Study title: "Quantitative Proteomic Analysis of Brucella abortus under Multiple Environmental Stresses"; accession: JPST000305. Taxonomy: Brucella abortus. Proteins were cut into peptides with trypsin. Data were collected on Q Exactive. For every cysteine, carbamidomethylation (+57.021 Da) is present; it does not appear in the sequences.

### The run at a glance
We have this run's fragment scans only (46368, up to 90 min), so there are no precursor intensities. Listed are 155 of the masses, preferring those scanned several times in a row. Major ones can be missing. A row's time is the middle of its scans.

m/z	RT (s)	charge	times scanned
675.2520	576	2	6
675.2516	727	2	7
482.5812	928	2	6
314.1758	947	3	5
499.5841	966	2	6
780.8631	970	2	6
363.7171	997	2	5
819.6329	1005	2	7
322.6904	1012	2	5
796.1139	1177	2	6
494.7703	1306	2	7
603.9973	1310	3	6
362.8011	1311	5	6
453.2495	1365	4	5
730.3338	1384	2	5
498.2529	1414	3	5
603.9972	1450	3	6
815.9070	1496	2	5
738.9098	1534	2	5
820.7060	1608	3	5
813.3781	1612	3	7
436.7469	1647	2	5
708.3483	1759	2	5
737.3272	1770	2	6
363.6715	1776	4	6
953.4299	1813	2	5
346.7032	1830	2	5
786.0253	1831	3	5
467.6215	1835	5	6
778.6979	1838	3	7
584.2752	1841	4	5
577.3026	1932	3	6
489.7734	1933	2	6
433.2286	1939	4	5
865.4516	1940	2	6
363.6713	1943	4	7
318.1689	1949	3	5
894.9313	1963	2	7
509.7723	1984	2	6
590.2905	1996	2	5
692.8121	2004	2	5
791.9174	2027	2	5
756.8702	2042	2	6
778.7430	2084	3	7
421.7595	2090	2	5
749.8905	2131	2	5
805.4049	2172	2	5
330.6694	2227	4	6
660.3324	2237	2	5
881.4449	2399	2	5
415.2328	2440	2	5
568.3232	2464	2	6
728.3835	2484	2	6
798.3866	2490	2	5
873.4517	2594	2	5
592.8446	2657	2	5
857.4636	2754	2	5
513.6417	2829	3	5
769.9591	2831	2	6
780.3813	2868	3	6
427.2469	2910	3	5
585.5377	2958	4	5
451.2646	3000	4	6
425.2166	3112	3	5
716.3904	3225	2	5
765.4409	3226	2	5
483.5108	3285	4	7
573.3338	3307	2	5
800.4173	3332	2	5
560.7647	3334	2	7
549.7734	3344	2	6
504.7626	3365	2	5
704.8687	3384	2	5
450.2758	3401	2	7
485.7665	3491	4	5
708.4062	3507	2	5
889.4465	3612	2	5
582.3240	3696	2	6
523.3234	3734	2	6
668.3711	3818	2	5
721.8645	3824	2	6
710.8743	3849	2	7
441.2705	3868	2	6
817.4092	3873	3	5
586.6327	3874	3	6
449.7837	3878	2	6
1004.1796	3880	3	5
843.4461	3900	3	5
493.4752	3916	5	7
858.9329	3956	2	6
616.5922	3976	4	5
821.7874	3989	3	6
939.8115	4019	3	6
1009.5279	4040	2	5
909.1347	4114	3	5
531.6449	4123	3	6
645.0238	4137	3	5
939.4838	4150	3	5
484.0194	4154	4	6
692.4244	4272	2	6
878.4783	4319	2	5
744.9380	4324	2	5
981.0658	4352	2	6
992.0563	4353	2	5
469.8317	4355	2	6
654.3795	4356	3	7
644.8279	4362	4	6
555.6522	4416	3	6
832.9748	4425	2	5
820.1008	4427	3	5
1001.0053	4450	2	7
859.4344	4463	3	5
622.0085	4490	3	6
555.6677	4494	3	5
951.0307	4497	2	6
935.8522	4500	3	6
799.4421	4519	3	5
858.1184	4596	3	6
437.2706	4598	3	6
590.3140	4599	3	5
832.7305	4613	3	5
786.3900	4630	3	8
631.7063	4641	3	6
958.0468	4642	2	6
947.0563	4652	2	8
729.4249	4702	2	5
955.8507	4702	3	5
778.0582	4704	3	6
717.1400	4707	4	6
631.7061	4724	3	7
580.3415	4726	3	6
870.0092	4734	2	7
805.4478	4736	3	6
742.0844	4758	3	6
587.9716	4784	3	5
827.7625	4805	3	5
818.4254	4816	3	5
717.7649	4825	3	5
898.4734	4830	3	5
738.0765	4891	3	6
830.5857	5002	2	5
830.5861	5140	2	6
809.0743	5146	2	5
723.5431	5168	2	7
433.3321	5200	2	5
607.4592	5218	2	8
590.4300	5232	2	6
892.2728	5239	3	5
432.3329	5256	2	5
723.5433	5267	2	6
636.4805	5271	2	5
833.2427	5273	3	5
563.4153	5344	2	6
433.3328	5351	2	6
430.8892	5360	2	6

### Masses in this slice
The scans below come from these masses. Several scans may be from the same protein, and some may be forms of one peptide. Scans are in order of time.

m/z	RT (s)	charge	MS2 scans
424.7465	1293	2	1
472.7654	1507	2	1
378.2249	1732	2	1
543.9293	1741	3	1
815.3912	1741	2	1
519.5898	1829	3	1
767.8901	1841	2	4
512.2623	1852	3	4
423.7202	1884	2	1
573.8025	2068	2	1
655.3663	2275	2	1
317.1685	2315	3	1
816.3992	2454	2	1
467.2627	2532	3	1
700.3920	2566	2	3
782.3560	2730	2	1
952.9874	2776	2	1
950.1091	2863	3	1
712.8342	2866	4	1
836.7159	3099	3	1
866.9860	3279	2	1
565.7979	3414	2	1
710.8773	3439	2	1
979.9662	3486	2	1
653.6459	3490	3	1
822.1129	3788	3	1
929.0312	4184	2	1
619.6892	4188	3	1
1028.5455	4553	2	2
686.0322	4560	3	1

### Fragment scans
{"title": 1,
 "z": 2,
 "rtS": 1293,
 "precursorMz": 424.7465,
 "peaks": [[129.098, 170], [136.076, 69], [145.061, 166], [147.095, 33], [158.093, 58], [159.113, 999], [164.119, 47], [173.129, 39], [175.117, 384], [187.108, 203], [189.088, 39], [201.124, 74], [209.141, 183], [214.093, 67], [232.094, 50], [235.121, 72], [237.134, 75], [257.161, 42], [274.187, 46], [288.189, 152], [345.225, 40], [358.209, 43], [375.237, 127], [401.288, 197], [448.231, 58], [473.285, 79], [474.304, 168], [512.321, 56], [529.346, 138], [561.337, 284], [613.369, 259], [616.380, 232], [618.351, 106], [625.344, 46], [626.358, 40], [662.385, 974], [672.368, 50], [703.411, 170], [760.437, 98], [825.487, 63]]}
Ion assignments: 175.117 is y1, 274.187 is y2, 375.237 is y3, 474.304 is y4, 561.337 is y5, 662.385 is y6, 187.108 is b2, 158.093 is y1-NH3, 257.161 is y2-NH3, 358.209 is y3-NH3, 159.113 is a2, 173.129 is int VT-CO, 189.088 is int TS, 201.124 is int VT
Suggested sequence: SVTSVTVR (0.99)
From: NAD kinase (nadK, Q57DH4)

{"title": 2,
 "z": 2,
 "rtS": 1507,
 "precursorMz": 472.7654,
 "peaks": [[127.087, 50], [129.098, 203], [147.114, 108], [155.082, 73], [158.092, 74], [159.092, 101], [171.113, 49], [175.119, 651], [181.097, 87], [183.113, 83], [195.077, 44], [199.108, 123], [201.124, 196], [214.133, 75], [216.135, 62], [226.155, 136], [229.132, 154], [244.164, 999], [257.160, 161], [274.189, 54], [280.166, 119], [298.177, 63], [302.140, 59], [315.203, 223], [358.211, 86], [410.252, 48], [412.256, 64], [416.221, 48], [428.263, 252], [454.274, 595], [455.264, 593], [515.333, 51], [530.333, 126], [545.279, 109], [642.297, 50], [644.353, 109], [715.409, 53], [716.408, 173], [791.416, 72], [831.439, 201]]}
Ion assignments: 147.114 is y1, 315.203 is y3, 530.333 is y5, 716.408 is y6, 831.439 is y7, 416.221 is y7++, 298.177 is y3-NH3, 257.160 is y5-NH3++, 201.124 is a2, 159.092 is imm W
Suggested sequence: IDWSKPAK (0.95)
From: Methionyl-tRNA formyltransferase (fmt, Q576T0)

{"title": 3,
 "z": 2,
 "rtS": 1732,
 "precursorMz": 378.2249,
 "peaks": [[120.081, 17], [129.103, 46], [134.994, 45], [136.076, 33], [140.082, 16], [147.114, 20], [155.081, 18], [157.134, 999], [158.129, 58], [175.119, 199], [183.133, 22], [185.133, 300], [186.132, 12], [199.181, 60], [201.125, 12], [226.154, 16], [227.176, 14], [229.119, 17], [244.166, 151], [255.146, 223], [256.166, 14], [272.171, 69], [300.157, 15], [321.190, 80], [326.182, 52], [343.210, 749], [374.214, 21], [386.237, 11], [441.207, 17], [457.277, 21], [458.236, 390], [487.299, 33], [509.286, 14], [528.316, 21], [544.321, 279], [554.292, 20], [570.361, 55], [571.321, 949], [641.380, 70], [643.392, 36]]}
Ion assignments: 175.119 is y1, 272.171 is y2, 343.210 is y3, 458.236 is y4, 571.321 is y5, 255.146 is y2-NH3, 326.182 is y3-NH3, 441.207 is y4-NH3, 554.292 is y5-NH3, 157.134 is a2, 199.181 is int IL-CO, 201.125 is int LD-CO, 227.176 is int IL, 229.119 is int LD, 300.157 is int LDA
Suggested sequence: AILDAPR (0.99)
From: Methionyl-tRNA formyltransferase (fmt, Q576T0)

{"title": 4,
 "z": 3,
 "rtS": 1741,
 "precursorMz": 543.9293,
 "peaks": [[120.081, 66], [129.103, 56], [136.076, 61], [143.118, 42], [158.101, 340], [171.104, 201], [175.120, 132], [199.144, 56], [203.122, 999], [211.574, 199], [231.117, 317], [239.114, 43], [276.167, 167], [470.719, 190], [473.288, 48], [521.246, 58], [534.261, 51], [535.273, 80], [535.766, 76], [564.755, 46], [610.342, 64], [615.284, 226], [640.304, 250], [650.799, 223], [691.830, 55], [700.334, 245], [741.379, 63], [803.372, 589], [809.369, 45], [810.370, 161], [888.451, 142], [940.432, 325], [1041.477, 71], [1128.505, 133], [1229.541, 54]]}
Ion assignments: 175.120 is y1, 640.304 is y5, 803.372 is y6, 940.432 is y7, 470.719 is y7++, 1041.477 is y8, 521.246 is y8++, 1128.505 is y9, 564.755 is y9++, 1229.541 is y10, 615.284 is y10++, 650.799 is y11++, 700.334 is y12++, 231.117 is b2, 691.830 is y12-NH3++, 203.122 is a2, 199.144 is int VV, 239.114 is int TH, 136.076 is imm Y
Suggested sequence: MVVATSTHYSQSYR (0.99)
From: BfxsA protein, hypothetical (BruAb1_2048, Q57AI5)

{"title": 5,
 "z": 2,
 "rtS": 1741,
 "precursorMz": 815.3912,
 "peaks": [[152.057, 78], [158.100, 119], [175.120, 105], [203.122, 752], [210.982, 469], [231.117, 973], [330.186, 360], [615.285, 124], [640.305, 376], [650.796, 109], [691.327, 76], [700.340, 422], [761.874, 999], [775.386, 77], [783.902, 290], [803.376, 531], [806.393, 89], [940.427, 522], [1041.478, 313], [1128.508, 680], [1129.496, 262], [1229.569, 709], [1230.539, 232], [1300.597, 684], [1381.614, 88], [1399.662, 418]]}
Same neutral mass as scan 4, in a different charge state and at about the same time. Recurring here: that scan's y5, y6, y7, y8, y9, y10++, y11++ and y12++.
Ion assignments: 175.120 is y1, 640.305 is y5, 803.376 is y6, 940.427 is y7, 1041.478 is y8, 1128.508 is y9, 1229.569 is y10, 615.285 is y10++, 1300.597 is y11, 650.796 is y11++, 1399.662 is y12, 700.340 is y12++, 231.117 is b2, 330.186 is b3, 691.327 is y12-H2O++, 203.122 is a2, 806.393 is prec-H2O++
Suggested sequence: MVVATSTHYSQSYR (0.99)
From: BfxsA protein, hypothetical (BruAb1_2048, Q57AI5)

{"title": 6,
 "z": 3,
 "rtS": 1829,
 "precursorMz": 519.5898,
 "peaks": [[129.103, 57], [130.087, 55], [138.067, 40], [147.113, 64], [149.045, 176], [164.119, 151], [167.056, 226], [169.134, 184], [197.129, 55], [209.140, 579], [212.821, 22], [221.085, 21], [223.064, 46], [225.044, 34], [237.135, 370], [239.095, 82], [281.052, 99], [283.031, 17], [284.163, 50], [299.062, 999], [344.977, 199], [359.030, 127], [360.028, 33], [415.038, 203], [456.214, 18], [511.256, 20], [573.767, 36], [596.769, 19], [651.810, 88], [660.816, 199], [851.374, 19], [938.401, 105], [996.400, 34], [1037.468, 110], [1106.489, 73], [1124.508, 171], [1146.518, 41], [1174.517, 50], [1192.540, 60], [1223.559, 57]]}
Ion assignments: 147.113 is y1, 851.374 is y7, 938.401 is y8, 1037.468 is y9, 1124.508 is y10, 1223.559 is y11, 660.816 is y12++, 237.135 is b2, 129.103 is y1-H2O, 130.087 is y1-NH3, 1106.489 is y10-H2O, 651.810 is y12-H2O++, 209.140 is a2, 284.163 is int PVS
Suggested sequence: HVPVSVSEEMVGHK and a sodium ion in place of a proton (+21.982 Da), position not fixed by the fragments (0.90)
From: Small ribosomal subunit protein uS19 (rpsS, Q57CR2)

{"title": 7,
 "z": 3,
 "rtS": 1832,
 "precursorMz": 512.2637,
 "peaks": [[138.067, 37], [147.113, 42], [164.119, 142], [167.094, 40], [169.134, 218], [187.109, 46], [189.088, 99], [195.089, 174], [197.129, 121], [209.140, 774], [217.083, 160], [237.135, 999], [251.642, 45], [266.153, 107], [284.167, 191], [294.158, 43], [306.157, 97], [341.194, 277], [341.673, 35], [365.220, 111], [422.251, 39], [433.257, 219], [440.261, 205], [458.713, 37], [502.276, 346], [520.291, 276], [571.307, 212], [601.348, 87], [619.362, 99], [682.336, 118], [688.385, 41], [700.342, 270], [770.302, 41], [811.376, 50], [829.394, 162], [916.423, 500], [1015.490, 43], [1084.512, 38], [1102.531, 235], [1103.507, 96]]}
Relative to scan 6, this peptide measures about 21.98 Da lighter. Shared peaks include scan 6's b2 and y1. Moved by the same mass: that scan's y7 to 829.394, y8 to 916.423, y9 to 1015.490, y10 to 1102.531.
Ion assignments: 147.113 is y1, 284.167 is y2, 341.194 is y3, 440.261 is y4, 571.307 is y5, 700.342 is y6, 829.394 is y7, 916.423 is y8, 458.713 is y8++, 1015.490 is y9, 1102.531 is y10, 237.135 is b2, 433.257 is b4, 520.291 is b5, 619.362 is b6, 422.251 is y4-H2O, 682.336 is y6-H2O, 341.673 is y6-H2O++, 811.376 is y7-H2O, 1084.512 is y10-H2O, 502.276 is b5-H2O, 251.642 is b5-H2O++, 601.348 is b6-H2O, 688.385 is b7-H2O, 209.140 is a2, 167.094 is int GH-CO, 169.134 is int VP-CO, 187.109 is int VS, 189.088 is int SE-CO, 195.089 is int GH, 197.129 is int VP, 217.083 is int SE, 294.158 is int VGH
Suggested sequence: HVPVSVSEEMVGHK (0.99)
From: Small ribosomal subunit protein uS19 (rpsS, Q57CR2)

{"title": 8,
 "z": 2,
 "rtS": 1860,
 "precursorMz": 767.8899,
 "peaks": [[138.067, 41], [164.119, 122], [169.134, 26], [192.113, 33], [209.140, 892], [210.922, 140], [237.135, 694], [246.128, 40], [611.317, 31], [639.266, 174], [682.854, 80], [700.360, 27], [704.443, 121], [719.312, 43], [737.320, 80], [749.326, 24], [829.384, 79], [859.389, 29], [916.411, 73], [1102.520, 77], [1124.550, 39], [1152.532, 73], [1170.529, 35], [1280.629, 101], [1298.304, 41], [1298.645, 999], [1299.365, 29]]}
Same neutral mass as scan 7, at another charge and at about the same time. Shared peaks include scan 7's b2, y7, y8 and y10.
Ion assignments: 829.384 is y7, 916.411 is y8, 1102.520 is y10, 1298.645 is y12, 237.135 is b2, 1280.629 is y12-H2O, 209.140 is a2
Suggested sequence: HVPVSVSEEMVGHK (0.90)
From: Small ribosomal subunit protein uS19 (rpsS, Q57CR2)

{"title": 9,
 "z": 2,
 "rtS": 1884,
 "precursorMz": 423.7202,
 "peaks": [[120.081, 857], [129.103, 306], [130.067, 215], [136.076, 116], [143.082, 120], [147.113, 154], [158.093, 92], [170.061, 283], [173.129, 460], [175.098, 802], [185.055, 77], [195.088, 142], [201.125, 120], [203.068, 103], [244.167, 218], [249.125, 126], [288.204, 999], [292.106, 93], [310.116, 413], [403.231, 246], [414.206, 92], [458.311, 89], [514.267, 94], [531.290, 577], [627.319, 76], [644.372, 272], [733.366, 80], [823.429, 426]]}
Ion assignments: 288.204 is y2, 403.231 is y3, 531.290 is y4, 644.372 is y5, 203.068 is b2, 158.093 is y1-NH3, 514.267 is y4-NH3, 185.055 is b2-H2O
Suggested sequence: DSLQDLR (0.99)
From: D-amino-acid oxidase (BruAb1_0212, Q57FG3)

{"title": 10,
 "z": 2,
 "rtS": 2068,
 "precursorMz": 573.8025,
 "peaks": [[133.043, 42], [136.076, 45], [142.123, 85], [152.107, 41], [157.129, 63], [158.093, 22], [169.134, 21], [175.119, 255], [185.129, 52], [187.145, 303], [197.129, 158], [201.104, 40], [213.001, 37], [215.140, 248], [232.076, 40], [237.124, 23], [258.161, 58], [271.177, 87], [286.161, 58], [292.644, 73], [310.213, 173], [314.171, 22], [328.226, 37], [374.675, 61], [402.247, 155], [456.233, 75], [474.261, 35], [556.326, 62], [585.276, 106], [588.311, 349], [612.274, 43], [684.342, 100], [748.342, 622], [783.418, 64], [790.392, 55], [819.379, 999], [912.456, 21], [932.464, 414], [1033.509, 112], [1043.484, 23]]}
Ion assignments: 175.119 is y1, 402.247 is y4, 588.311 is y6, 748.342 is y7, 374.675 is y7++, 819.379 is y8, 932.464 is y9, 1033.509 is y10, 215.140 is b2, 328.226 is b3, 158.093 is y1-NH3, 197.129 is b2-H2O, 310.213 is b3-H2O, 187.145 is a2, 185.129 is int IA, 232.076 is int AC, 133.043 is imm C(cam)
Suggested sequence: LTIACGEGAVR (0.99)
From: Methionyl-tRNA formyltransferase (fmt, Q576T0)

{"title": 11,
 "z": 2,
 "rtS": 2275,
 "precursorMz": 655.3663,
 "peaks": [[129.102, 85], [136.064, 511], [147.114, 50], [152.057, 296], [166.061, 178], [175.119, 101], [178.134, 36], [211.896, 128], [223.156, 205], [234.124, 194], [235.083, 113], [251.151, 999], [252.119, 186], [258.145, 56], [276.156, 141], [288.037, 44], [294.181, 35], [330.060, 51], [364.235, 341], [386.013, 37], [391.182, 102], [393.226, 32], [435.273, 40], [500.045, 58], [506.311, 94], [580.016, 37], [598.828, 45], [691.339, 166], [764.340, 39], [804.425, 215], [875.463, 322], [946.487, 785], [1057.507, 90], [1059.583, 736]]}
Ion assignments: 175.119 is y1, 691.339 is y7, 804.425 is y8, 875.463 is y9, 1059.583 is y11, 598.828 is y12++, 251.151 is b2, 364.235 is b3, 435.273 is b4, 506.311 is b5, 223.156 is a2, 393.226 is int HIAA
Suggested sequence: LHIAALSTGAAER (0.99)
From: Acyl-CoA dehydrogenase (BruAb2_0216, Q579M5)

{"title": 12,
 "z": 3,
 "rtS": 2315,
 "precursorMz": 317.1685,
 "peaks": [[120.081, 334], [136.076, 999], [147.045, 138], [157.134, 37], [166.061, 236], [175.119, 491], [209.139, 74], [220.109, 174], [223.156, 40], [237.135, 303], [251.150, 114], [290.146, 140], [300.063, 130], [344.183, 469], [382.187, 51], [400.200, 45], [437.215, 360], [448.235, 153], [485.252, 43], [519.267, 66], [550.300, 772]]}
Ion assignments: 175.119 is y1, 290.146 is y2, 437.215 is y3, 550.300 is y4, 344.183 is y5++, 400.200 is b3, 382.187 is b3-H2O, 209.139 is int VH-CO, 223.156 is int HL-CO, 237.135 is int VH, 251.150 is int HL, 120.081 is imm F, 136.076 is imm Y
Suggested sequence: YVHLFDR (0.99)
From: NarJ, respiratory nitrate reductase, delta subunit (narJ, Q577B2)

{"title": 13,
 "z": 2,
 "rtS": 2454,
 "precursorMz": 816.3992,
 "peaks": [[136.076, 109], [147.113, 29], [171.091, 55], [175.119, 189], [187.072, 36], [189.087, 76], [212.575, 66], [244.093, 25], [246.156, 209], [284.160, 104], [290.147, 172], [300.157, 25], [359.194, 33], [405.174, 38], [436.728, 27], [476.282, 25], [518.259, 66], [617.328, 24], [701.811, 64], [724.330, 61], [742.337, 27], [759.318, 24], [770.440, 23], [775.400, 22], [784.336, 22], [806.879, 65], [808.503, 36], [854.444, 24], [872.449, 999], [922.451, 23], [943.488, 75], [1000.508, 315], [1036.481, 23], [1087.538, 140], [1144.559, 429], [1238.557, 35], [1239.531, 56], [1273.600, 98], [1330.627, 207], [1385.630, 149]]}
Ion assignments: 175.119 is y1, 290.147 is y2, 405.174 is y3, 518.259 is y4, 617.328 is y5, 775.400 is y7, 872.449 is y8, 436.728 is y8++, 943.488 is y9, 1000.508 is y10, 1087.538 is y11, 1144.559 is y12, 1273.600 is y13, 1330.627 is y14, 189.087 is b2, 359.194 is b4, 854.444 is y8-H2O, 284.160 is b3-H2O, 742.337 is b9-H2O, 187.072 is int GE, 244.093 is int GEG, 300.157 is int LGE
Suggested sequence: STLGEGSGAPGTVLDDR (0.99)
From: Methionyl-tRNA formyltransferase (fmt, Q576T0)

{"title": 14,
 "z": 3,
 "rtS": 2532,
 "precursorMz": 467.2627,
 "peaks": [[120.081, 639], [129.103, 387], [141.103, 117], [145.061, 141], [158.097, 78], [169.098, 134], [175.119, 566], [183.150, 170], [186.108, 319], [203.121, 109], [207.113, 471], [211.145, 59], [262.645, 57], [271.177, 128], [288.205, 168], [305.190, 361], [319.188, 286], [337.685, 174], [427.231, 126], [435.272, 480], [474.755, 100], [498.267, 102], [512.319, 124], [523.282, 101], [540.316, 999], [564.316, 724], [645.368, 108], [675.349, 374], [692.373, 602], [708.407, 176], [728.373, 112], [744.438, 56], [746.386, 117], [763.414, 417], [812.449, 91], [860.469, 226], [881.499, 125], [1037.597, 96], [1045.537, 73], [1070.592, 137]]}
Ion assignments: 175.119 is y1, 288.205 is y2, 435.272 is y3, 564.316 is y4, 692.373 is y5, 763.414 is y6, 860.469 is y7, 145.061 is b2, 427.231 is b5, 540.316 is b6, 319.188 is b7++, 708.407 is b8, 271.177 is y2-NH3, 675.349 is y5-NH3, 337.685 is y5-H2O++, 746.386 is y6-NH3, 512.319 is a6, 141.103 is int PA-CO, 169.098 is int PA, 183.150 is int PL-CO, 211.145 is int PL, 120.081 is imm F
Suggested sequence: SGGKPLPAQEFLR (0.99)
From: Methionyl-tRNA formyltransferase (fmt, Q576T0)

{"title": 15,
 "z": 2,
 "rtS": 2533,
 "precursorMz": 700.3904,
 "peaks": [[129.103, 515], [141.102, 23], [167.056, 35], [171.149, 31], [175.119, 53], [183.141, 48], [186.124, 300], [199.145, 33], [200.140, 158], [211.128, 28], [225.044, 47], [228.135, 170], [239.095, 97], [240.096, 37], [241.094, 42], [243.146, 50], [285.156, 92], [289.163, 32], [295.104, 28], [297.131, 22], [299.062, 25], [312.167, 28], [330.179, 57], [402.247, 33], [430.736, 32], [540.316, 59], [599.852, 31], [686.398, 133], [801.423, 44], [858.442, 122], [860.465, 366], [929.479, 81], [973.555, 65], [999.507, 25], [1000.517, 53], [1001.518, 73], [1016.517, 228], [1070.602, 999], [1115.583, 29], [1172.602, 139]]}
The same neutral mass as scan 14, at another charge and at about the same time. Shared peaks include that scan's b6, y1 and y7.
Ion assignments: 175.119 is y1, 860.465 is y7, 430.736 is y7++, 973.555 is y8, 1070.602 is y9, 599.852 is y10++, 330.179 is b4, 540.316 is b6, 312.167 is b4-H2O, 243.146 is int GGK
Suggested sequence: SGGKPLPAQEFLR (0.90)
From: Methionyl-tRNA formyltransferase (fmt, Q576T0)

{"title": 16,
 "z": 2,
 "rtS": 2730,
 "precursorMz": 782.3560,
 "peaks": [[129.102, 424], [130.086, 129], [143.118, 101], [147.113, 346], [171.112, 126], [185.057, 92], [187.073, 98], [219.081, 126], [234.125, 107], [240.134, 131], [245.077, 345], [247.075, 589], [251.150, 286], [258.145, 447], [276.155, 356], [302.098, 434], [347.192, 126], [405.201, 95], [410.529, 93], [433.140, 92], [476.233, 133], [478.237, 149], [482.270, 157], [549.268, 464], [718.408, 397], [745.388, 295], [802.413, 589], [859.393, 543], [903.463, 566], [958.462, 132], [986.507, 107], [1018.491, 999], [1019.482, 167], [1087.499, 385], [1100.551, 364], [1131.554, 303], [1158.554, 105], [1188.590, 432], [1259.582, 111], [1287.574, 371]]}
Ion assignments: 147.113 is y1, 276.155 is y2, 347.192 is y3, 478.237 is y4, 549.268 is y5, 745.388 is y7, 802.413 is y8, 903.463 is y9, 1018.491 is y10, 1131.554 is y11, 1188.590 is y12, 247.075 is b2, 433.140 is b4, 129.102 is y1-H2O, 130.086 is y1-NH3, 258.145 is y2-H2O, 219.081 is a2, 143.118 is int GL-CO, 171.112 is int GL, 187.073 is int EG, 245.077 is int DE, 302.098 is int DEG
Suggested sequence: MDEGLDTGPVAMAEK (0.99)
From: Methionyl-tRNA formyltransferase (fmt, Q576T0)
Another precursor seems to contribute: RLPDFDDVEAEEK, charge 2, m/z 781.87; its peaks: 405.201 is y3, 476.233 is y4, 482.270 is b4, 859.393 is b7, 958.462 is b8, 1087.499 is b9

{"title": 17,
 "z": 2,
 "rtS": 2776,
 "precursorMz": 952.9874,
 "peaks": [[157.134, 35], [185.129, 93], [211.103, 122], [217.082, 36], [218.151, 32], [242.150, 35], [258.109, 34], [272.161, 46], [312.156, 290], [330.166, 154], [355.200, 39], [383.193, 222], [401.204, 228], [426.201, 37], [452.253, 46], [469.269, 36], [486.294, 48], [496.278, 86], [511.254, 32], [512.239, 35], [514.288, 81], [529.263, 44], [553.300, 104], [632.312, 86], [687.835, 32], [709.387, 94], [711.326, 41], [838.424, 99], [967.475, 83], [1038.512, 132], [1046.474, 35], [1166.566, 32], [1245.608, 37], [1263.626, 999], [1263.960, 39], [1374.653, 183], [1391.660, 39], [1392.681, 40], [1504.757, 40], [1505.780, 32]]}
Ion assignments: 218.151 is y2, 452.253 is y4, 553.300 is y5, 709.387 is y7, 838.424 is y8, 967.475 is y9, 1038.512 is y10, 1166.566 is y11, 1263.626 is y12, 632.312 is y12++, 1504.757 is y14, 217.082 is b2, 330.166 is b3, 401.204 is b4, 514.288 is b5, 272.161 is y3-NH3, 511.254 is y10-NH3++, 1245.608 is y12-H2O, 1374.653 is y13-NH3, 687.835 is y13-NH3++, 312.156 is b3-H2O, 383.193 is b4-H2O, 496.278 is b5-H2O, 486.294 is a5, 157.134 is int LA-CO, 185.129 is int LA, 242.150 is int LQ, 426.201 is int PQAE
Suggested sequence: ESLALQPQAEEGVTYAAK (0.99)
From: Methionyl-tRNA formyltransferase (fmt, Q576T0)

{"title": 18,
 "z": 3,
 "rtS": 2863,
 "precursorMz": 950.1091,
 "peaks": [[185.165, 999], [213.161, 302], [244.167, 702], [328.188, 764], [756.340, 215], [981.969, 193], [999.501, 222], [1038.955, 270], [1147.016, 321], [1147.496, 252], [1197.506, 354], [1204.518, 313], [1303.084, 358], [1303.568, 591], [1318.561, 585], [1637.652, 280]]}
Ion assignments: 244.167 is y2, 999.501 is y8, 1038.955 is y17++, 1147.016 is y19++, 1204.518 is y20++, 1318.561 is y22++, 213.161 is b2, 328.188 is b3, 1303.084 is b22++, 185.165 is a2
Suggested sequence: VIDLDTDDYTSRPNEDSPWNRDPK (0.90)
From: BfxsA protein, hypothetical (BruAb1_2048, Q57AI5)

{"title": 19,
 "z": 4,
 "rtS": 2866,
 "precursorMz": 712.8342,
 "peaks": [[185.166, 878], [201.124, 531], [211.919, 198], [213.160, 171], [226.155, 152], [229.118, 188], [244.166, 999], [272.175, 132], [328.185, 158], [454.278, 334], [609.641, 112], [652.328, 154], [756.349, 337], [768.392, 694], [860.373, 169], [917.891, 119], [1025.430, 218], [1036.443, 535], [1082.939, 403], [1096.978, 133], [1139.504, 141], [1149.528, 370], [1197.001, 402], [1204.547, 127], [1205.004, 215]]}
The same neutral mass as scan 18, in a different charge state and at about the same time. Shared peaks include scan 18's b2, b3 and y2.
Ion assignments: 244.166 is y2, 213.160 is b2, 328.185 is b3, 226.155 is y2-H2O, 185.166 is a2
Suggested sequence: VIDLDTDDYTSRPNEDSPWNRDPK (0.60); else none of these (0.40)
From: BfxsA protein, hypothetical (BruAb1_2048, Q57AI5), if the peptide is right

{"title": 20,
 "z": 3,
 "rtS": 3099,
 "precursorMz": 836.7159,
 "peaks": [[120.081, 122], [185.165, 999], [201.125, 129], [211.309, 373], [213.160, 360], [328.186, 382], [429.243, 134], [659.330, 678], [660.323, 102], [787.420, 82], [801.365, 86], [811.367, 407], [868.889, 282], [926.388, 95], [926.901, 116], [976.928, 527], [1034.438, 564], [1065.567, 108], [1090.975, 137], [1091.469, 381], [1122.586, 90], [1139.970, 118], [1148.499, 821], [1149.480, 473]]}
Against scan 18, the neutral mass is about 340.18 Da lighter. The peaks in common include that scan's b2 and b3. Shifted by that mass, divided by the ion's charge: that scan's y8 to 659.330 (y5 here), y19++ to 976.928 (y16++ here), y20++ to 1034.438 (y17++ here).
Ion assignments: 659.330 is y5, 811.367 is y13++, 868.889 is y14++, 926.388 is y15++, 976.928 is y16++, 1034.438 is y17++, 1090.975 is y18++, 1148.499 is y19++, 213.160 is b2, 328.186 is b3, 1139.970 is y19-NH3++, 185.165 is a2
Suggested sequence: VIDLDTDDYTSRPNEDSPWNR (0.90)
From: BfxsA protein, hypothetical (BruAb1_2048, Q57AI5)

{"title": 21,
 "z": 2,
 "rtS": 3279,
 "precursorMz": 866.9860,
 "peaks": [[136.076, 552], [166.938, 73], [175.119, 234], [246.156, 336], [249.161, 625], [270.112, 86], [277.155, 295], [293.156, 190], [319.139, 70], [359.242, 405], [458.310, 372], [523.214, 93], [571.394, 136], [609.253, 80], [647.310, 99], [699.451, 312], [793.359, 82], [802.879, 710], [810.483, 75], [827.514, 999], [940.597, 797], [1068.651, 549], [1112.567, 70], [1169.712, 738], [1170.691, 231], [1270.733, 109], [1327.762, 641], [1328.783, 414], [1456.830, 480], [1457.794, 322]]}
Ion assignments: 175.119 is y1, 246.156 is y2, 359.242 is y3, 458.310 is y4, 571.394 is y5, 699.451 is y6, 827.514 is y7, 940.597 is y8, 1068.651 is y9, 1169.712 is y10, 1270.733 is y11, 1327.762 is y12, 1456.830 is y13, 277.155 is b2, 793.359 is b7, 810.483 is y7-NH3, 647.310 is b6-H2O, 249.161 is a2, 136.076 is imm Y
Suggested sequence: IYEGTTQIQQIVIAR (0.99)
From: Acyl-CoA dehydrogenase (BruAb2_0216, Q579M5)

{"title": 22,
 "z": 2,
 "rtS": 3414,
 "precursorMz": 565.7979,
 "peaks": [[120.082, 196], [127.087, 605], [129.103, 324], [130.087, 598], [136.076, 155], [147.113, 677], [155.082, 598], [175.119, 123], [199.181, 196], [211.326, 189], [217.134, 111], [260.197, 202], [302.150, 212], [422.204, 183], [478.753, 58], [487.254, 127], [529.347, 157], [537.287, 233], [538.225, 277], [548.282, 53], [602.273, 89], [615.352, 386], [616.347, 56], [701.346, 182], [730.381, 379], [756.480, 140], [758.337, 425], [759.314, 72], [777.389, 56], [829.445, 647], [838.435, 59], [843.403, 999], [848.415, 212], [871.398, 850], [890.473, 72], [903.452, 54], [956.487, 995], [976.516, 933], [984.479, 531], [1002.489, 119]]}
Ion assignments: 147.113 is y1, 260.197 is y2, 730.381 is y6, 829.445 is y7, 976.516 is y8, 537.287 is y9++, 155.082 is b2, 302.150 is b3, 538.225 is b5, 871.398 is b8, 984.479 is b9, 129.103 is y1-H2O, 130.087 is y1-NH3, 127.087 is a2, 843.403 is a8, 956.487 is a9, 120.082 is imm F, 136.076 is imm Y
Suggested sequence: GPFVDGYLLK plus a sodium ion in place of a proton (+21.982 Da), site not determined (0.90)
From: Small ribosomal subunit protein uS19 (rpsS, Q57CR2)

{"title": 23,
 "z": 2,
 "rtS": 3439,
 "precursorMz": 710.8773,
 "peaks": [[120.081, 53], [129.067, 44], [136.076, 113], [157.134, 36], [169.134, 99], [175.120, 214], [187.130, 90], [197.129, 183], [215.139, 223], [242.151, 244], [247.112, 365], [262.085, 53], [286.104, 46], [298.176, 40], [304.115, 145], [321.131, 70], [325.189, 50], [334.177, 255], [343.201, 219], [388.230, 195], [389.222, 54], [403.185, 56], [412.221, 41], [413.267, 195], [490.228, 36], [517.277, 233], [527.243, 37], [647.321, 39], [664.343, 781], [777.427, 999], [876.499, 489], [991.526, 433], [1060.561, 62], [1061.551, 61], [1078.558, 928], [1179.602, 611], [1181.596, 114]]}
Ion assignments: 175.120 is y1, 388.230 is y3, 517.277 is y4, 664.343 is y5, 777.427 is y6, 389.222 is y6++, 876.499 is y7, 991.526 is y8, 1078.558 is y9, 1179.602 is y10, 129.067 is b2, 242.151 is b3, 343.201 is b4, 647.321 is y5-NH3, 1060.561 is y9-H2O, 325.189 is b4-H2O, 412.221 is b5-H2O, 527.243 is b6-H2O, 197.129 is int LT-H2O, 215.139 is int LT, 286.104 is int TSD-H2O, 304.115 is int TSD, 403.185 is int TSDV, 490.228 is int FENV, 120.081 is imm F
Suggested sequence: GALTSDVIFENVR (0.99)
From: Acyl-CoA dehydrogenase (BruAb2_0216, Q579M5)

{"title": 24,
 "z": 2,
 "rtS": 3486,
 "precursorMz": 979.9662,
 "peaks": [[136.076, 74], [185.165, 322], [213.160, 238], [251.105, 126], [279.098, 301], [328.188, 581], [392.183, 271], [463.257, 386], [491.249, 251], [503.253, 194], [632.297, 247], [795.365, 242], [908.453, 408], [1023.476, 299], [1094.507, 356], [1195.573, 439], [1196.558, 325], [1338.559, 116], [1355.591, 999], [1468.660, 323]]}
Ion assignments: 503.253 is y4, 632.297 is y5, 795.365 is y6, 908.453 is y7, 1023.476 is y8, 1094.507 is y9, 1195.573 is y10, 1355.591 is y11, 1468.660 is y12, 213.160 is b2, 328.188 is b3, 491.249 is b4, 1338.559 is y11-NH3, 185.165 is a2, 463.257 is a4, 251.105 is int DY-CO, 279.098 is int DY, 392.183 is int DYI, 136.076 is imm Y
Suggested sequence: LVDYICTADLYEAQER (0.99)
From: NarJ, respiratory nitrate reductase, delta subunit (narJ, Q577B2)

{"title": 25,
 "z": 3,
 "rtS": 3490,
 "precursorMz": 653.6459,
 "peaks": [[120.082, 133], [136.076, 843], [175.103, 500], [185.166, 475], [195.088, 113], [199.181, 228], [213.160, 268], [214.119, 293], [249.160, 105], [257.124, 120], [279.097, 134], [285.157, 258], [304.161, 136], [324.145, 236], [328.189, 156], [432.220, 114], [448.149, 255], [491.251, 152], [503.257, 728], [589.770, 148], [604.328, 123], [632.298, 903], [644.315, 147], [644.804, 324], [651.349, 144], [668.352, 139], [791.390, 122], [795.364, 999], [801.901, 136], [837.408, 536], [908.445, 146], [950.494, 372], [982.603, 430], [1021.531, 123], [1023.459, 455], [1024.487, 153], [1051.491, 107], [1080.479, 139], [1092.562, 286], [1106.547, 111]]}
The same neutral mass as scan 24, at another charge and at about the same time. The peaks in common include scan 24's b2, b3, b4, y4, y5, y6 and y7.
Ion assignments: 304.161 is y2, 432.220 is y3, 503.257 is y4, 632.298 is y5, 795.364 is y6, 908.445 is y7, 213.160 is b2, 328.189 is b3, 491.251 is b4, 604.328 is b5, 589.770 is y10-NH3++, 185.166 is a2, 279.097 is int DY, 448.149 is int CTAD, 136.076 is imm Y
Suggested sequence: LVDYICTADLYEAQER (0.99)
From: NarJ, respiratory nitrate reductase, delta subunit (narJ, Q577B2)

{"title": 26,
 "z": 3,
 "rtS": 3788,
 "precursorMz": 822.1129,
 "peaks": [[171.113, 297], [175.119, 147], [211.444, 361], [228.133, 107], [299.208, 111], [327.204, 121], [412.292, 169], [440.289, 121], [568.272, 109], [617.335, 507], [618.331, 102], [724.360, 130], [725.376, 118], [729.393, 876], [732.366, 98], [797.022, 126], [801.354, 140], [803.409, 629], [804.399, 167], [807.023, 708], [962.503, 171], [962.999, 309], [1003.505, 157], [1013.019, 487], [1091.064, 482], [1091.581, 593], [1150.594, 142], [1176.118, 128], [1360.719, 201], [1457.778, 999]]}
Ion assignments: 175.119 is y1, 617.335 is y5, 732.366 is y6, 803.409 is y7, 1003.505 is y9, 1150.594 is y10, 1360.719 is y12, 1457.778 is y13, 729.393 is y13++, 962.503 is y17++, 1013.019 is y18++, 1091.064 is y20++, 1176.118 is y22++, 171.113 is b2, 440.289 is b5, 412.292 is a5, 228.133 is int NL, 327.204 is int GIGV, 962.999 is y17++ 13C
Suggested sequence: LGIGVTTVEHPPLFTVADSQNLR (0.99)
From: YbaK/aminoacyl-tRNA synthetase-associated domain-containing protein (BruAb2_0338, Q579B5)

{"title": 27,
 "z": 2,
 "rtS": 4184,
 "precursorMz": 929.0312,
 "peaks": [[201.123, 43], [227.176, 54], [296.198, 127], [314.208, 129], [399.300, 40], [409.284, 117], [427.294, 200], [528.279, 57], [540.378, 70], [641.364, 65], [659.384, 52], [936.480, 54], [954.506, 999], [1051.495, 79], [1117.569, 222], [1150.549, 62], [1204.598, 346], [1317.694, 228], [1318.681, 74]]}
Ion assignments: 954.506 is y9, 1117.569 is y10, 1204.598 is y11, 1317.694 is y12, 227.176 is b2, 314.208 is b3, 427.294 is b4, 540.378 is b5, 296.198 is b3-H2O, 409.284 is b4-H2O, 399.300 is a4, 201.123 is int IS
Suggested sequence: IISLLLSYPSPELQAGR (0.90)
From: NarJ, respiratory nitrate reductase, delta subunit (narJ, Q577B2)

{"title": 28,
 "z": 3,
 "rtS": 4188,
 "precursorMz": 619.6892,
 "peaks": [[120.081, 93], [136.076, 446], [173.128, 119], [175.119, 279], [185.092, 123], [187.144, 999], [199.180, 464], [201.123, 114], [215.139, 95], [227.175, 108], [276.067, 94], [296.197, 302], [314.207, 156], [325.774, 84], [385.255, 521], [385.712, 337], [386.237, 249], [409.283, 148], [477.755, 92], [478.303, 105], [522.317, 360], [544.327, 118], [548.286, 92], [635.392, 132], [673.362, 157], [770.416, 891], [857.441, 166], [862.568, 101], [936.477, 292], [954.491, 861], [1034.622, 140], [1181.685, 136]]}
Ion assignments: 175.119 is y1, 673.362 is y6, 770.416 is y7, 385.712 is y7++, 857.441 is y8, 477.755 is y9++, 227.175 is b2, 314.207 is b3, 296.197 is b3-H2O, 409.283 is b4-H2O, 199.180 is a2, 173.128 is int IS-CO, 185.092 is int PS, 201.123 is int IS, 136.076 is imm Y
Suggested sequence: IISLLLSYPSPELQAGR (0.99)
From: NarJ, respiratory nitrate reductase, delta subunit (narJ, Q577B2)

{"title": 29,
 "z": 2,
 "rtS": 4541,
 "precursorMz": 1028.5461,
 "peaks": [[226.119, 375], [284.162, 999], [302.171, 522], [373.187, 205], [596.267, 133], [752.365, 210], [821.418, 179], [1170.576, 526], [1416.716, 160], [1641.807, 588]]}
Ion assignments: 596.267 is y5, 1170.576 is y11, 1416.716 is y13, 821.418 is y15++, 302.171 is b3, 284.162 is b3-H2O, 226.119 is int PQ, 373.187 is int PQF
Suggested sequence: STILPQFVGLTFGVYN[Deamidated]GNK (0.60); else STILPQFVGLTFGVYNGN[Deamidated]K (0.25); else none of these (0.15)
From: Small ribosomal subunit protein uS19 (rpsS, Q57CR2)

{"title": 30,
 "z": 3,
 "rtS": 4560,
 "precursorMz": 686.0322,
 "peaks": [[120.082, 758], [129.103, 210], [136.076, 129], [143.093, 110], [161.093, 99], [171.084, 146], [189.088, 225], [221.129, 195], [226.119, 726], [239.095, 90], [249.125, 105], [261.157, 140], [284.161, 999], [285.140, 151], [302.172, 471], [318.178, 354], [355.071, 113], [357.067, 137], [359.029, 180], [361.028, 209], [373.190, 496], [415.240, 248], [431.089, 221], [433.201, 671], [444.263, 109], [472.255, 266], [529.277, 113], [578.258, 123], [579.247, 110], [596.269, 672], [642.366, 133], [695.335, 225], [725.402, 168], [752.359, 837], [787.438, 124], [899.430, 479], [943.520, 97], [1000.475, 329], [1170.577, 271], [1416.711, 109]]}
Ion assignments: 261.157 is y2, 318.178 is y3, 433.201 is y4, 596.269 is y5, 695.335 is y6, 752.359 is y7, 899.430 is y8, 1000.475 is y9, 1170.577 is y11, 1416.711 is y13, 189.088 is b2, 302.172 is b3, 787.438 is b7, 943.520 is b9, 129.103 is y1-H2O, 579.247 is y5-NH3, 284.161 is b3-H2O, 161.093 is a2, 221.129 is int TF-CO, 226.119 is int PQ, 249.125 is int TF, 373.190 is int PQF, 472.255 is int PQFV, 529.277 is int PQFVG, 642.366 is int PQFVGL, 120.082 is imm F, 136.076 is imm Y
Suggested sequence: STILPQFVGLTFGVYN[Deamidated]GNK (0.99)
From: Small ribosomal subunit protein uS19 (rpsS, Q57CR2)

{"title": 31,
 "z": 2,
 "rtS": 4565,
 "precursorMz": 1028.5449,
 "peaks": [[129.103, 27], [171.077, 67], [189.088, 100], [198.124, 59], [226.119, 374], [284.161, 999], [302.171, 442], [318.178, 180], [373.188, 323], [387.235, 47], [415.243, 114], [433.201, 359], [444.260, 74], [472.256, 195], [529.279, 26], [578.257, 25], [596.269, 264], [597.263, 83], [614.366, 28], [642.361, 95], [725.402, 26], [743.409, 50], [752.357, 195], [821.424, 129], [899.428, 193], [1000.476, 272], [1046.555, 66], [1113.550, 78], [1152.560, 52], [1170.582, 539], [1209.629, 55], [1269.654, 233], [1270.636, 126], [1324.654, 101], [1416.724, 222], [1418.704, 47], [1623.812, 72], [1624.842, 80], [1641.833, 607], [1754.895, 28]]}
The same neutral mass as scan 30, at another charge and at about the same time. Shared peaks include scan 30's y3, y4, y5, y7, y8, y9, y11 and y13.
Ion assignments: 318.178 is y3, 433.201 is y4, 596.269 is y5, 752.357 is y7, 899.428 is y8, 1000.476 is y9, 1113.550 is y10, 1170.582 is y11, 1269.654 is y12, 1416.724 is y13, 1641.833 is y15, 821.424 is y15++, 189.088 is b2, 302.171 is b3, 129.103 is y1-H2O, 1152.560 is y11-H2O, 1623.812 is y15-H2O, 171.077 is b2-H2O, 284.161 is b3-H2O, 198.124 is int PQ-CO, 226.119 is int PQ, 373.188 is int PQF, 472.256 is int PQFV, 529.279 is int PQFVG, 642.361 is int PQFVGL
Suggested sequence: STILPQFVGLTFGVYN[Deamidated]GNK (0.99)
From: Small ribosomal subunit protein uS19 (rpsS, Q57CR2)

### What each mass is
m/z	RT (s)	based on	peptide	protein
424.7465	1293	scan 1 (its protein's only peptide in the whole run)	SVTSVTVR	nadK (rests on one peptide)
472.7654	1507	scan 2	IDWSKPAK	fmt
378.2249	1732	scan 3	AILDAPR	fmt
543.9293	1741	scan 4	MVVATSTHYSQSYR	BfxsA protein, hypothetical (Q57AI5)
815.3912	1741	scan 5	MVVATSTHYSQSYR	BfxsA protein, hypothetical (Q57AI5)
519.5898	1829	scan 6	HVPVSVSEEMVGHK plus a sodium ion in place of a proton (+21.982 Da), site not determined	rpsS
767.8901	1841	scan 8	HVPVSVSEEMVGHK	rpsS
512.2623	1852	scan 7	HVPVSVSEEMVGHK	rpsS
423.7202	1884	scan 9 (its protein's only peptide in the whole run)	DSLQDLR	D-amino-acid oxidase (Q57FG3) (rests on one peptide)
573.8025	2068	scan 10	LTIACGEGAVR	fmt
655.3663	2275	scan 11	LHIAALSTGAAER	Acyl-CoA dehydrogenase (Q579M5)
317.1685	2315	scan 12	YVHLFDR	narJ
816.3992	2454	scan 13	STLGEGSGAPGTVLDDR	fmt
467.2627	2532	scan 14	SGGKPLPAQEFLR	fmt
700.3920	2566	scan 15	SGGKPLPAQEFLR	fmt
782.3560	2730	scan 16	MDEGLDTGPVAMAEK	fmt
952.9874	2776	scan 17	ESLALQPQAEEGVTYAAK	fmt
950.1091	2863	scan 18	VIDLDTDDYTSRPNEDSPWNRDPK	BfxsA protein, hypothetical (Q57AI5)
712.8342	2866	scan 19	VIDLDTDDYTSRPNEDSPWNRDPK (uncertain)	BfxsA protein, hypothetical (Q57AI5), if the peptide is right
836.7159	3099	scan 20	VIDLDTDDYTSRPNEDSPWNR	BfxsA protein, hypothetical (Q57AI5)
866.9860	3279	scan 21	IYEGTTQIQQIVIAR	Acyl-CoA dehydrogenase (Q579M5)
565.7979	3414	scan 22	GPFVDGYLLK with a sodium ion in place of a proton (+21.982 Da) (unlocalised)	rpsS
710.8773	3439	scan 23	GALTSDVIFENVR	Acyl-CoA dehydrogenase (Q579M5)
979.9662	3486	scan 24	LVDYICTADLYEAQER	narJ
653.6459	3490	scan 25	LVDYICTADLYEAQER	narJ
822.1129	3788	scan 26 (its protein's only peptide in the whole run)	LGIGVTTVEHPPLFTVADSQNLR	YbaK/aminoacyl-tRNA synthetase-associated domain-containing protein (Q579B5) (rests on one peptide)
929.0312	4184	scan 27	IISLLLSYPSPELQAGR	narJ
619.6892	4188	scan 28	IISLLLSYPSPELQAGR	narJ
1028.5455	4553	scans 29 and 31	STILPQFVGLTFGVYN[Deamidated]GNK	rpsS
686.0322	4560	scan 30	STILPQFVGLTFGVYN[Deamidated]GNK	rpsS

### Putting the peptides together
- Scans 2, 3, 10, 13, 14, 15, 16 and 17: 7 peptides of Methionyl-tRNA formyltransferase (fmt, Q576T0). These scans cover residues 95-101, 139-153, 187-204, 212-219, 252-279 and 286-298 of its 306 residues.
- Scans 4, 5, 18 and 20: 3 peptides of BfxsA protein, hypothetical (BruAb1_2048, Q57AI5). These scans cover residues 118-131 and 140-163 of its 165 residues. Scan 19 may belong here too.
- Scans 6, 7, 8, 22, 29, 30 and 31: 3 peptides of Small ribosomal subunit protein uS19 (rpsS, Q57CR2). These scans cover residues 8-17 and 38-70 of its 92 residues.
- Scans 11, 21 and 23: 3 peptides of Acyl-CoA dehydrogenase (BruAb2_0216, Q579M5). These scans cover residues 206-218, 245-257 and 362-376 of its 384 residues.
- Scans 12, 24, 25, 27 and 28: 3 peptides of NarJ, respiratory nitrate reductase, delta subunit (narJ, Q577B2). These scans cover residues 7-23 and 47-69 of its 235 residues.